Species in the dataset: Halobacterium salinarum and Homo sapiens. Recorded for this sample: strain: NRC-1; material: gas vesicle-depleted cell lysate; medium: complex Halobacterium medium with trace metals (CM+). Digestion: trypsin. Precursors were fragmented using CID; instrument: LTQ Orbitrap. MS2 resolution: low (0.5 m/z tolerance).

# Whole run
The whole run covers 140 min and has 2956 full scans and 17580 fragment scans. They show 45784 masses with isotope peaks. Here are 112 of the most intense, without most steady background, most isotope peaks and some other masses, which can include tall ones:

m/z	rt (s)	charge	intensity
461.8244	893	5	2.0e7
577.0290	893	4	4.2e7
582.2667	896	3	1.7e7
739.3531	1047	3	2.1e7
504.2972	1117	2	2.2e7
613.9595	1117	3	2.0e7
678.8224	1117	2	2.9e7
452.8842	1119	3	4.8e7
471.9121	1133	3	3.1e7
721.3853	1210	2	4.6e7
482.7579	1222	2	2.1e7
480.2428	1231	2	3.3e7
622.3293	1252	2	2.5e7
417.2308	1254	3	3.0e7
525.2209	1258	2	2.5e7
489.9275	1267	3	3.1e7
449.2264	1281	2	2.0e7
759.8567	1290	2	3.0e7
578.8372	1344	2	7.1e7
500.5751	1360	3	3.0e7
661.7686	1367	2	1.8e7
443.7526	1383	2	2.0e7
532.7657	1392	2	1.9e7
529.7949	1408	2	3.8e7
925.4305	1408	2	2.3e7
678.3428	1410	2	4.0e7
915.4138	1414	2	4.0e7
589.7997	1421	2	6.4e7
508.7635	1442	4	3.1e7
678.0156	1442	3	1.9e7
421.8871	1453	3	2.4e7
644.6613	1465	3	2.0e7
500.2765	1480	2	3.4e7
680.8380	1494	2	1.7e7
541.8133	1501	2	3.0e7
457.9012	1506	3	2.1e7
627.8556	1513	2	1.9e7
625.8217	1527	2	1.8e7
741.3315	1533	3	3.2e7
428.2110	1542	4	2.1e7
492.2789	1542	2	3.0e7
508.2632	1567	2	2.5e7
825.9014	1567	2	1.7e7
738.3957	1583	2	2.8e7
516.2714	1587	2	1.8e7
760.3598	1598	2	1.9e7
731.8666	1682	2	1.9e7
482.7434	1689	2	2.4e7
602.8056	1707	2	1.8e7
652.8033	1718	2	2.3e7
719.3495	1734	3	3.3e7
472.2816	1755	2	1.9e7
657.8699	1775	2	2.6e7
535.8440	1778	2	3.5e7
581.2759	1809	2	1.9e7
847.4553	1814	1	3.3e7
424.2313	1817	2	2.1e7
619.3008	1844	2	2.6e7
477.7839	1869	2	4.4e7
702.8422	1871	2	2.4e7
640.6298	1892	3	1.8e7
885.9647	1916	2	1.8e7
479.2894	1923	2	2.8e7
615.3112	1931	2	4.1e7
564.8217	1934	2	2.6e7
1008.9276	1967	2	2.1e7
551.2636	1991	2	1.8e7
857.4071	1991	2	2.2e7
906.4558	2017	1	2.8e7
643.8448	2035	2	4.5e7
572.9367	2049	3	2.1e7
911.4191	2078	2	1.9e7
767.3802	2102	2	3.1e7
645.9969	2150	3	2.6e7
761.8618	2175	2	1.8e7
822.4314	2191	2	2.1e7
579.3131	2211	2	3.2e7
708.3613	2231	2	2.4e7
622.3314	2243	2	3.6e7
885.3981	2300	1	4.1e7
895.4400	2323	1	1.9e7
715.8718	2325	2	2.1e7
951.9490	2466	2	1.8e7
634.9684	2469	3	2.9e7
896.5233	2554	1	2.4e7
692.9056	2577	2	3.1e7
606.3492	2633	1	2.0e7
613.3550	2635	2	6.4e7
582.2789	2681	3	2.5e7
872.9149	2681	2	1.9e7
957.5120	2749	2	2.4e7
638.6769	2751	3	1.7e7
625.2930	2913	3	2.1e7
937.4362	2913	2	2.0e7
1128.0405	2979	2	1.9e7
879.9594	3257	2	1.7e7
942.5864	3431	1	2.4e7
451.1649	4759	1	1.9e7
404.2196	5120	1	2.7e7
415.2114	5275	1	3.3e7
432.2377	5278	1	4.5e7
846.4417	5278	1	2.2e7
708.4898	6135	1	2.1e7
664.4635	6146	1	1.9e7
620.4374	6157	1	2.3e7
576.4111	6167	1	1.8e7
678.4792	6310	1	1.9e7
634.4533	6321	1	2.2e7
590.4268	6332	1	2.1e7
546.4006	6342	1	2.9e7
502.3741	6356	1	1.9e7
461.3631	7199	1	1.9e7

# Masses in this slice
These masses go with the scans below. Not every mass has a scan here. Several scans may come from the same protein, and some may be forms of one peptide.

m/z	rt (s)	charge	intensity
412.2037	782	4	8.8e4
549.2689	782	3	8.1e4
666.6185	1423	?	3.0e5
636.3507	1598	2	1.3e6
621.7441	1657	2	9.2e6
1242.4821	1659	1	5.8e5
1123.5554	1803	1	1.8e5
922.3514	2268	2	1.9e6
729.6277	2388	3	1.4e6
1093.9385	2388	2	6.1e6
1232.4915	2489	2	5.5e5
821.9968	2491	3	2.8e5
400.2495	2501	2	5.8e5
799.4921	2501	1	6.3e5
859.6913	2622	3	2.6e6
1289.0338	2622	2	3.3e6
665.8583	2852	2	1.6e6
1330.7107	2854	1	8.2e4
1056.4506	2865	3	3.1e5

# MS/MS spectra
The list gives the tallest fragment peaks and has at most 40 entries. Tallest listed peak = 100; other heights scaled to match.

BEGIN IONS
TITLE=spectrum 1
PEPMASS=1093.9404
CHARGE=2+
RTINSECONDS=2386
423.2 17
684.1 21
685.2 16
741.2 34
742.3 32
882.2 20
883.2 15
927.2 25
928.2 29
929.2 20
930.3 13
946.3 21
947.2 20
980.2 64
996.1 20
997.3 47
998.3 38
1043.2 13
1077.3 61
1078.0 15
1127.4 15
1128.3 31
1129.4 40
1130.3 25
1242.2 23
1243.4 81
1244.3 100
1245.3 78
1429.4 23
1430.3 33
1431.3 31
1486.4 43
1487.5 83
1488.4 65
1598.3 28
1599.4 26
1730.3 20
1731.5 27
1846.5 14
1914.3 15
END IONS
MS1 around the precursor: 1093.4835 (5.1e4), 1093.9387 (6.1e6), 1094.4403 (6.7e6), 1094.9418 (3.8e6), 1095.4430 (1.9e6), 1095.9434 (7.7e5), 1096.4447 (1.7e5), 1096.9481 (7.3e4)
Interpreted peaks: y3 (423.2), y9 (1127.4), y10 (1242.2), b6-H2O (684.1), b7-H2O (741.2), b8-H2O (927.2), b8-NH3 (928.2), b9-NH3 (1043.2), b8-NH3+i (929.2)
Putative IDs: {"ETLDDQGWDMDDDDLFEK": "60%", "something else": "40%"}

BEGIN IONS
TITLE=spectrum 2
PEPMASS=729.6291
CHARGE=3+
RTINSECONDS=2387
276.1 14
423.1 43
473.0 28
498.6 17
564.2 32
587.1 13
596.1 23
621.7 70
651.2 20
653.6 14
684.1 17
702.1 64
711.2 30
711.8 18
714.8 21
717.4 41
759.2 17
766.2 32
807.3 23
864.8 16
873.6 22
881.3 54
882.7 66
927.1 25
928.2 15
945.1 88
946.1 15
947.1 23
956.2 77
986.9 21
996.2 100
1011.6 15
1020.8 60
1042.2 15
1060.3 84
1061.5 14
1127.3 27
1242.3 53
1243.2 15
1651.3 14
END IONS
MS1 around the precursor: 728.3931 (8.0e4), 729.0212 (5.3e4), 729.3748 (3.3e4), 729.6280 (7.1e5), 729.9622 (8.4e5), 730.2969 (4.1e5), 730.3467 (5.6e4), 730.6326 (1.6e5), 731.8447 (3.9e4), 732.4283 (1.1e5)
Interpreted peaks: y2 (276.1), y3 (423.1), y5 (651.2), y6 (766.2), y7 (881.3), y8 (996.2), y8^2 (498.6), y9 (1127.3), y9^2 (564.2), y10 (1242.3), y10^2 (621.7), y11^2 (714.8), y13^2 (807.3), y14^2 (864.8), b7 (759.2), b8 (945.1), b8^2 (473.0), b9 (1060.3), b10^2 (596.1), b11^2 (653.6), b12^2 (711.2), b14 (1651.3), b15^2 (882.7), b16^2 (956.2), b17^2 (1020.8), b6-H2O (684.1), b10-H2O^2 (587.1), b15-H2O^2 (873.6), b6 or b12-H2O^2 (702.1), b8+i (946.1), b9+i (1061.5), y10+i (1243.2)
Putative IDs: {"ETLDDQGWDMDDDDLFEK": "99%"}

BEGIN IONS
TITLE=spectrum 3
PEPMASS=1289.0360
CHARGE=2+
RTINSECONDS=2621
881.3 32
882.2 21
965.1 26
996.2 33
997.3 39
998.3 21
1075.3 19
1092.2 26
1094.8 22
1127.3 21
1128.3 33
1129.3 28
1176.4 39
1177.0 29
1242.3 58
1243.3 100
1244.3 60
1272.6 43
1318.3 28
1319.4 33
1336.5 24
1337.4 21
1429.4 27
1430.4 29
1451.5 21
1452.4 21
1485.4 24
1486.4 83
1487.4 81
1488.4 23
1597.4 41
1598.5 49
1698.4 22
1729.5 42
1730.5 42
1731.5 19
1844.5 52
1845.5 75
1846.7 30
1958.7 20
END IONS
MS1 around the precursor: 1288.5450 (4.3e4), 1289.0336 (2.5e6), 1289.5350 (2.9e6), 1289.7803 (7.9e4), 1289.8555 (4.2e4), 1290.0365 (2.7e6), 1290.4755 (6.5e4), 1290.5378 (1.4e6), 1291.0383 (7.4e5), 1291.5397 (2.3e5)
Relative to scan 2, this peptide measures about 390.19 Da heavier. The peaks in common include that scan's y7, y8, y9 and y10.
Interpreted peaks: y7 (881.3), y8 (996.2), y9 (1127.3), y10 (1242.3), y12 (1485.4), b9 (1092.2), b9-NH3 (1075.3), b11-NH3 (1318.3), y7+i (882.2)
Putative IDs: {"LNYETLDDQGWDMDDDDLFEK": "90%"}

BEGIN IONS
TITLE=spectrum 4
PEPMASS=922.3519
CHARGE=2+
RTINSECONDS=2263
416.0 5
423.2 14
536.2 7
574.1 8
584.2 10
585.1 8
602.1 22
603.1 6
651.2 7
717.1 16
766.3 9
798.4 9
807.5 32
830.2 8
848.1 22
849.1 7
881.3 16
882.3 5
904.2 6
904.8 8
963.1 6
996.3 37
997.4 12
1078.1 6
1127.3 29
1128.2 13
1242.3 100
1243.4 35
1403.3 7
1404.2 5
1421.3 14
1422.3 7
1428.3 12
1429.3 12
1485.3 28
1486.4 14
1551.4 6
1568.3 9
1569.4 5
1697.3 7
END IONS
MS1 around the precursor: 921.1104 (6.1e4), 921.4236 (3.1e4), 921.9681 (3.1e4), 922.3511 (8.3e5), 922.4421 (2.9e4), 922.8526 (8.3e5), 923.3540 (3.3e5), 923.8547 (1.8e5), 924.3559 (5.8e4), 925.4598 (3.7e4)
Compared with scan 2, the neutral mass is about 343.18 Da lighter. The peaks in common include scan 2's y3, y5, y6, y7, y8, y9, y10 and y13^2. Shifted by that mass: that scan's b7 to 416.0 (b4 here), b8 to 602.1 (b5 here), b9 to 717.1 (b6 here).
Interpreted peaks: y3 (423.2), y4 (536.2), y5 (651.2), y6 (766.3), y7 (881.3), y8 (996.3), y9 (1127.3), y10 (1242.3), y11 (1428.3), y12 (1485.3), y13^2 (807.5), b4 (416.0), b5 (602.1), b6 (717.1), b7 (848.1), b8 (963.1), b9 (1078.1), b12 (1421.3), b13 (1568.3), b14 (1697.3), y13-H2O^2 (798.4), b5-H2O (584.2), b7-H2O (830.2), b12-H2O (1403.3), b13-NH3 (1551.4), a5 (574.1), b5+i (603.1), b7+i (849.1), y7+i (882.3), y8+i (997.4), y9+i (1128.2), y10+i (1243.4), b12+i (1422.3), y11+i (1429.3), y12+i (1486.4), b13+i (1569.4)
Putative IDs: {"DDQGWDMDDDDLFEK": "99%"}

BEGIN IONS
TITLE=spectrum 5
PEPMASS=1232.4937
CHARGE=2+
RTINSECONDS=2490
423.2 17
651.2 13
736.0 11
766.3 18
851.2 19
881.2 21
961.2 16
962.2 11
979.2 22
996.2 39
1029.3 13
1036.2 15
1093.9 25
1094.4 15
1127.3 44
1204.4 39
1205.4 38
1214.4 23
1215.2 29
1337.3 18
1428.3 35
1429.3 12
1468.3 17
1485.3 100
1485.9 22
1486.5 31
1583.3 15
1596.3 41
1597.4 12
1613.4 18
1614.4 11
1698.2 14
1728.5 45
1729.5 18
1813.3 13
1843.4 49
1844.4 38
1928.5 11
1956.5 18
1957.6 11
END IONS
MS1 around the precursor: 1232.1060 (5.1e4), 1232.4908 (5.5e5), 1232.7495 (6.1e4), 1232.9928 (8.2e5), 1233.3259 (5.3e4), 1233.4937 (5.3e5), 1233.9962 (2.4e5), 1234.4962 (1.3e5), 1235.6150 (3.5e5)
Compared with scan 3, this peptide measures about 113.08 Da lighter. Recurring here: scan 3's y7, y8, y9 and y12. Shifted by that mass: that scan's b9 to 979.2 (b8 here).
Interpreted peaks: y3 (423.2), y5 (651.2), y6 (766.3), y7 (881.2), y8 (996.2), y9 (1127.3), y11 (1428.3), y12 (1485.3), y13 (1613.4), y14 (1728.5), y15 (1843.4), y16 (1956.5), y17^2 (1029.3), y18^2 (1093.9), b6 (736.0), b7 (851.2), b8 (979.2), b9 (1036.2), b11 (1337.3), b13 (1583.3), b14 (1698.2), b15 (1813.3), b16 (1928.5), b8-H2O (961.2), b10-H2O (1204.4), b12 or y12-NH3 (1468.3), y11+i (1429.3), y13+i (1614.4), y14+i (1729.5), y15+i (1844.4), y16+i (1957.6)
Putative IDs: {"NYETLDDQGWDMDDDDLFEK": "99%"}

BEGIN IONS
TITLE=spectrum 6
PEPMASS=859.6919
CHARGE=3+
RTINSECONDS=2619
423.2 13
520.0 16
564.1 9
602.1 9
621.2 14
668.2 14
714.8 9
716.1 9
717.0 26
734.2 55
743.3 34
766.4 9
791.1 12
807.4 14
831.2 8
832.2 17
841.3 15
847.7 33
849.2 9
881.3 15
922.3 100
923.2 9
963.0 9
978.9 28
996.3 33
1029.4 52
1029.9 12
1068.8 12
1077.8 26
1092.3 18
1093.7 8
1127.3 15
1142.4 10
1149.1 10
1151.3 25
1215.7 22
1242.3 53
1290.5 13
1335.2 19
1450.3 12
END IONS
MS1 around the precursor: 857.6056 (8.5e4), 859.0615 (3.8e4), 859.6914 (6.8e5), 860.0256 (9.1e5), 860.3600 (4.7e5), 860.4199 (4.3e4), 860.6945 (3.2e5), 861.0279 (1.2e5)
Same neutral mass as scan 3, in a different charge state and at about the same time. Recurring here: scan 3's b9, y7, y8, y9 and y10.
Interpreted peaks: y3 (423.2), y6 (766.4), y7 (881.3), y8 (996.3), y9 (1127.3), y9^2 (564.1), y10 (1242.3), y11^2 (714.8), y12^2 (743.3), y13^2 (807.4), y15^2 (922.3), y16^2 (978.9), y17^2 (1029.4), y18^2 (1093.7), b4 (520.0), b5 (621.2), b6 (734.2), b7 (849.2), b9 (1092.3), b11^2 (668.2), b13^2 (791.1), b18^2 (1077.8), b19^2 (1151.3), b20^2 (1215.7), b7-H2O (831.2), b7-NH3 (832.2), b18-H2O^2 (1068.8), b19-H2O^2 (1142.4)
Putative IDs: {"LNYETLDDQGWDMDDDDLFEK": "99%"}

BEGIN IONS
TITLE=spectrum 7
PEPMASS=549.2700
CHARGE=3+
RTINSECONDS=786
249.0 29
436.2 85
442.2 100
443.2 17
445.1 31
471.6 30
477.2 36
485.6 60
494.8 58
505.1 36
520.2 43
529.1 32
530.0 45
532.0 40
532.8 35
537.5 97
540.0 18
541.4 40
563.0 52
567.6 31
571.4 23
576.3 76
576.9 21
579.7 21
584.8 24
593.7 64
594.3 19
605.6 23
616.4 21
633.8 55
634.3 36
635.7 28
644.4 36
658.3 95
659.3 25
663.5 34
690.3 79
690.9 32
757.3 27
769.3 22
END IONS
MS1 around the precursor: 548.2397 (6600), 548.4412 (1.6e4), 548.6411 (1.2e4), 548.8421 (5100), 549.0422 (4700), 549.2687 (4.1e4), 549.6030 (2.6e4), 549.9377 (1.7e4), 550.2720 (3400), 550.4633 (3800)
Interpreted peaks: y4 (442.2), y5 (571.4), y6 (658.3), y7 (757.3), y11^2 (576.3), y12^2 (633.8), y13^2 (690.3), b8^2 (445.1), b9^2 (494.8), b2-H2O (249.0), y6+i (659.3)
Putative IDs: {"EHLDEHGAVSEPVAR": "98%"}

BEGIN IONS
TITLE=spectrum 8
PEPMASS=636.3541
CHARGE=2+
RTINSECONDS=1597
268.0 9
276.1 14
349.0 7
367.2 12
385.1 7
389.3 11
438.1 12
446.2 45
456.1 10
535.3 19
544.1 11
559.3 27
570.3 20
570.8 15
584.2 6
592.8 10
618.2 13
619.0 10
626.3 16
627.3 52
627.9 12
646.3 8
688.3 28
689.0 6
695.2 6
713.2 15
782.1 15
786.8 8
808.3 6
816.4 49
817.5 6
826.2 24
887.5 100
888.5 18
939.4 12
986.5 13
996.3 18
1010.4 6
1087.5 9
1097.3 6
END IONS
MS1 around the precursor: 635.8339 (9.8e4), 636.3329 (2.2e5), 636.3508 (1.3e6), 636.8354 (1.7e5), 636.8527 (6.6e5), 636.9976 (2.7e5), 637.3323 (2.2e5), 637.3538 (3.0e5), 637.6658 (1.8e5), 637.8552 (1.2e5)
Interpreted peaks: y2 (276.1), y3 (389.3), y4 (446.2), y5 (559.3), y6 (688.3), y7 (816.4), y8 (887.5), y9 (986.5), y10 (1087.5), y11^2 (592.8), b4 (385.1), b5 (456.1), b6 (584.2), b7 (713.2), y10-H2O^2 (535.3), b3-H2O (268.0), b4-H2O (367.2), b5-H2O (438.1), b7-H2O (695.2), b8-H2O (808.3), parent-H2O^2 (627.3), y7+i (817.5), y8+i (888.5)
Putative IDs: {"SPTVAQEIGITR": "99%"}

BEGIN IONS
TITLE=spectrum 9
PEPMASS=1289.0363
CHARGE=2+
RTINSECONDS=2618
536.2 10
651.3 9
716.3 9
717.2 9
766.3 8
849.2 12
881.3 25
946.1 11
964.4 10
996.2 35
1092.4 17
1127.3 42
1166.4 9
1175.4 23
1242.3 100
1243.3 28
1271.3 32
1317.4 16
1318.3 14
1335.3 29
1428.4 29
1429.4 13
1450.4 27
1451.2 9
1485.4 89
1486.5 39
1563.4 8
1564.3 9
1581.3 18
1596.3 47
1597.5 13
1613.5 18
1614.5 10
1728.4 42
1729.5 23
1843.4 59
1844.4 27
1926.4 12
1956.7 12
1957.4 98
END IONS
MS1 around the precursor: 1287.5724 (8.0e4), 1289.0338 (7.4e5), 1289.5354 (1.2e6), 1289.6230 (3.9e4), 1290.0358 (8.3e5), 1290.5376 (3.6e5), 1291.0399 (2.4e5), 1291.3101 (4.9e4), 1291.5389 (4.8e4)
The same precursor as scan 3 and at about the same time. Recurring here: that scan's b9, y7, y8, y9, y10 and y12.
Interpreted peaks: y4 (536.2), y5 (651.3), y6 (766.3), y7 (881.3), y8 (996.2), y9 (1127.3), y10 (1242.3), y11 (1428.4), y12 (1485.4), y13 (1613.5), y14 (1728.4), y15 (1843.4), y16 (1956.7), y19^2 (1175.4), b7 (849.2), b8 (964.4), b9 (1092.4), b11 (1335.3), b12 (1450.4), b16 (1926.4), y19-H2O^2 (1166.4), b6-H2O (716.3), b6-NH3 (717.2), b8-H2O (946.1), b11-H2O (1317.4), b13-H2O (1563.4), y10+i (1243.3), y11+i (1429.4), b12+i (1451.2), y12+i (1486.5), y13+i (1614.5), y14+i (1729.5), y15+i (1844.4)
Putative IDs: {"LNYETLDDQGWDMDDDDLFEK": "99%"}

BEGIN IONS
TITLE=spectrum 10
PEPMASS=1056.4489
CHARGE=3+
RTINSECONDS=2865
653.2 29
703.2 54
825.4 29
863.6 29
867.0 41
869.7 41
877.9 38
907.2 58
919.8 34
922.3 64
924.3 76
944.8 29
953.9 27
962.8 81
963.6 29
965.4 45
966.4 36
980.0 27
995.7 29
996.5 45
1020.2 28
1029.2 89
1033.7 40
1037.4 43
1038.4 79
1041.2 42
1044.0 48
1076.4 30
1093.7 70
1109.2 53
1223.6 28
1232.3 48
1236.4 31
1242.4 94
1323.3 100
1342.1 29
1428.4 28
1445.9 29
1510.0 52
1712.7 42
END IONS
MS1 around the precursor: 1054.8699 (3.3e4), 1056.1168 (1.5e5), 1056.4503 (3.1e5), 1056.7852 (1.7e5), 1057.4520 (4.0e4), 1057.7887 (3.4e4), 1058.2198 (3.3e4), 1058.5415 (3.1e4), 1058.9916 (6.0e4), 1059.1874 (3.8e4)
Interpreted peaks: y8 (996.5), y10 (1242.4), y11 (1428.4), y15^2 (922.3), y17^2 (1029.2), y18^2 (1093.7), y20^2 (1232.3), b6 (703.2), b9 (1109.2), b15^2 (869.7), b16^2 (962.8), b24^2 (1445.9), y20-H2O^2 (1223.6), b16-H2O^2 (953.9), b17^2 or y17-H2O^2 (1020.2)
Putative IDs: {"PTVEYLNYETLDDQGWDMDDDDLFEK as its M+1 isotope": "90%"}

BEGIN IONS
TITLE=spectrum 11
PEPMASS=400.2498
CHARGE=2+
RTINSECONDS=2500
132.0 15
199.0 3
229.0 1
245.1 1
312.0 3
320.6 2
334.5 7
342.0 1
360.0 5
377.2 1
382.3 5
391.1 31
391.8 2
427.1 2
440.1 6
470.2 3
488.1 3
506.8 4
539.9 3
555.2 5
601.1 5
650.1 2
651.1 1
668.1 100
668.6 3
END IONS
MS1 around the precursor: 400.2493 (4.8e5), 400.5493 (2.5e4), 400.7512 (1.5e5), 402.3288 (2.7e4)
Interpreted peaks: y1 (132.0), y2 (245.1), y3 (360.0), y4 (488.1), y5 (601.1), b2 (199.0), b3 (312.0), b4 (440.1), b5 (555.2), b6 (668.1), y4-H2O (470.2), parent-H2O^2 (391.1)
Putative IDs: {"VVIQDLL": "99%"}

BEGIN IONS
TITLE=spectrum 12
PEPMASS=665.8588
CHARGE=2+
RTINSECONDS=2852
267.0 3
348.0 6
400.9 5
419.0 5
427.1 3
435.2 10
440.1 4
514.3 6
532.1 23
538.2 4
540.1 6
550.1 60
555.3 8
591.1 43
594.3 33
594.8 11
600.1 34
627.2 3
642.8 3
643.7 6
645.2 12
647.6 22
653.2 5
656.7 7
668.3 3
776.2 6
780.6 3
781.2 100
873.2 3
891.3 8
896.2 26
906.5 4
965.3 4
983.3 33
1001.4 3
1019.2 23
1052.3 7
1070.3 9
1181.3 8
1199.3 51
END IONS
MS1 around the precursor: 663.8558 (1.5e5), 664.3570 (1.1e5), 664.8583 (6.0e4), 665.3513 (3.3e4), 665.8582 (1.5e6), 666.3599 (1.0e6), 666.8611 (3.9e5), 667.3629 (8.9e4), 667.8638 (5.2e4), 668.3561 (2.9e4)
Compared with scan 11, this peptide measures about 531.22 Da heavier. The peaks in common include scan 11's b4, b5 and b6. Shifted by that mass: that scan's y2 to 776.2 (y7 here), y3 to 891.3 (y8 here), y4 to 1019.2 (y9 here).
Interpreted peaks: y3 (348.0), y4 (435.2), y5 (550.1), y7 (776.2), y8 (891.3), y9 (1019.2), b4 (440.1), b5 (555.3), b6 (668.3), b7 (781.2), b8 (896.2), b9 (983.3), b10 (1070.3), b11 (1199.3), y5-H2O (532.1), y6-H2O (645.2), y8-H2O (873.2), y9-H2O (1001.4), b5-NH3 (538.2), b9-H2O (965.3), b10-H2O (1052.3), b11-H2O (1181.3), parent-H2O^2 (656.7)
Putative IDs: {"VVIQDLLDSSEL": "99%"}

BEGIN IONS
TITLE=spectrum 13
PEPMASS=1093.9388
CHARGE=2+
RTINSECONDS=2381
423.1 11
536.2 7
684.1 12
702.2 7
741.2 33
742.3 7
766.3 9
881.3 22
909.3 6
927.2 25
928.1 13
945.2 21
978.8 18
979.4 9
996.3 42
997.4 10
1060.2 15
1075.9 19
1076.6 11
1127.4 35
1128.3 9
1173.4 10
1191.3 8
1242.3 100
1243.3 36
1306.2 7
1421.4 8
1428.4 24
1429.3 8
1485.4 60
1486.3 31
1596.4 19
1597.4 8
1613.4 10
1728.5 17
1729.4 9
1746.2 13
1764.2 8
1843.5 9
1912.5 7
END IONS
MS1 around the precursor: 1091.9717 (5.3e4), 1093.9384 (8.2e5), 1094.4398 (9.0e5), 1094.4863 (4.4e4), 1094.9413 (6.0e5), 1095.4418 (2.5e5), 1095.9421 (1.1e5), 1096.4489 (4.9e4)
The same neutral mass as scan 2, at another charge and at about the same time. Recurring here: that scan's b8, b9, y3, y6, y7, y8, y9 and y10.
Interpreted peaks: y3 (423.1), y4 (536.2), y6 (766.3), y7 (881.3), y8 (996.3), y9 (1127.4), y10 (1242.3), y11 (1428.4), y12 (1485.4), y13 (1613.4), y14 (1728.5), y15 (1843.5), y16^2 (978.8), b6 (702.2), b8 (945.2), b9 (1060.2), b10 (1191.3), b11 (1306.2), b12 (1421.4), b15 (1764.2), y13-NH3 (1596.4), b6-H2O (684.1), b7-H2O (741.2), b8-H2O (927.2), b10-H2O (1173.4), y8+i (997.4), y9+i (1128.3), y10+i (1243.3), y11+i (1429.3), y12+i (1486.3), y13-NH3+i (1597.4), y14+i (1729.4)
Putative IDs: {"ETLDDQGWDMDDDDLFEK": "99%"}

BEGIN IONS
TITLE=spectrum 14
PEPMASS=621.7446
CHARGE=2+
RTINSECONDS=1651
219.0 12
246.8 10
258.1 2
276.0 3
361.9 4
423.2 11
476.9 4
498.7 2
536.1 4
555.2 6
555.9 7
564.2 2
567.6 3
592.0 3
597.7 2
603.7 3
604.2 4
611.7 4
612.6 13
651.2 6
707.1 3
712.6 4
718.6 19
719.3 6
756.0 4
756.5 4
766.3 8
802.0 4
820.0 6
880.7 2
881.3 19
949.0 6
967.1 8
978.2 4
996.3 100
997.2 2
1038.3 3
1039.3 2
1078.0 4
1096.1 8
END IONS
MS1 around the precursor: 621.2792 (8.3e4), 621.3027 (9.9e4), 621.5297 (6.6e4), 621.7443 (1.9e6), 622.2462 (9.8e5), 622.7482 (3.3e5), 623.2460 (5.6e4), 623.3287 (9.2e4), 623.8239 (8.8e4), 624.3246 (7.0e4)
Compared with scan 4, this peptide measures about 601.21 Da lighter. Recurring here: that scan's y3, y4, y5, y6, y7 and y8. Moved by the same mass: that scan's b7 to 246.8 (b2 here), b8 to 361.9 (b3 here), b9 to 476.9 (b4 here), b12 to 820.0 (b7 here), b13 to 967.1 (b8 here).
Interpreted peaks: y2 (276.0), y3 (423.2), y4 (536.1), y5 (651.2), y6 (766.3), y7 (881.3), y8 (996.3), b2 (246.8), b3 (361.9), b4 (476.9), b5 (592.0), b6 (707.1), b7 (820.0), b8 (967.1), b9 (1096.1), y2-H2O (258.1), y8-H2O (978.2), b7-H2O (802.0), a2 (219.0), parent-H2O^2 (612.6), y8+i (997.2)
Putative IDs: {"DMDDDDLFEK": "99%"}

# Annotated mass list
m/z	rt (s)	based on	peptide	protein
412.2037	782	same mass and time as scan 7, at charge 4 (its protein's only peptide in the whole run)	EHLDEHGAVSEPVAR	Nicotinamide mononucleotide deamidase (Q9HS77) (rests on one peptide)
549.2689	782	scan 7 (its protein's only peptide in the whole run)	EHLDEHGAVSEPVAR	Nicotinamide mononucleotide deamidase (Q9HS77) (rests on one peptide)
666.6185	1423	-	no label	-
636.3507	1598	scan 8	SPTVAQEIGITR	prp1
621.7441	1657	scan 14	DMDDDDLFEK	fdx
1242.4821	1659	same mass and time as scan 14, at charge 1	DMDDDDLFEK	fdx
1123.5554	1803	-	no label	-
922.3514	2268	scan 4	DDQGWDMDDDDLFEK	fdx
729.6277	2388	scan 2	ETLDDQGWDMDDDDLFEK	fdx
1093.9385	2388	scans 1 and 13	ETLDDQGWDMDDDDLFEK	fdx
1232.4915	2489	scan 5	NYETLDDQGWDMDDDDLFEK	fdx
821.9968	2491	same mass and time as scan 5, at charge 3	NYETLDDQGWDMDDDDLFEK	fdx
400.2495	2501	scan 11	VVIQDLL	prp1 (or a close relative)
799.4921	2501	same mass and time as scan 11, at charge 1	VVIQDLL	prp1 (or a close relative)
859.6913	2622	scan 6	LNYETLDDQGWDMDDDDLFEK	fdx
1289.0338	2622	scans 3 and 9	LNYETLDDQGWDMDDDDLFEK	fdx
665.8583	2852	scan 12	VVIQDLLDSSEL	prp1
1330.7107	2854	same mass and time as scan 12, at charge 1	VVIQDLLDSSEL	prp1
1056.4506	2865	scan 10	PTVEYLNYETLDDQGWDMDDDDLFEK as its M+1 isotope	fdx

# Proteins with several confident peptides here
- Scans 2, 3, 4, 5, 6, 9, 10, 13 and 14: 6 peptides of Ferredoxin (fdx, P00216). These scans cover residues 2-27 of its 129 residues. Scan 1 may belong here too.
- Scans 8, 11 and 12: 3 peptides of PhoU domain protein (prp1, Q9HS09). These scans cover residues 118-129 and 188-199 of its 334 residues. 1 of the peptides could also come from a close relative.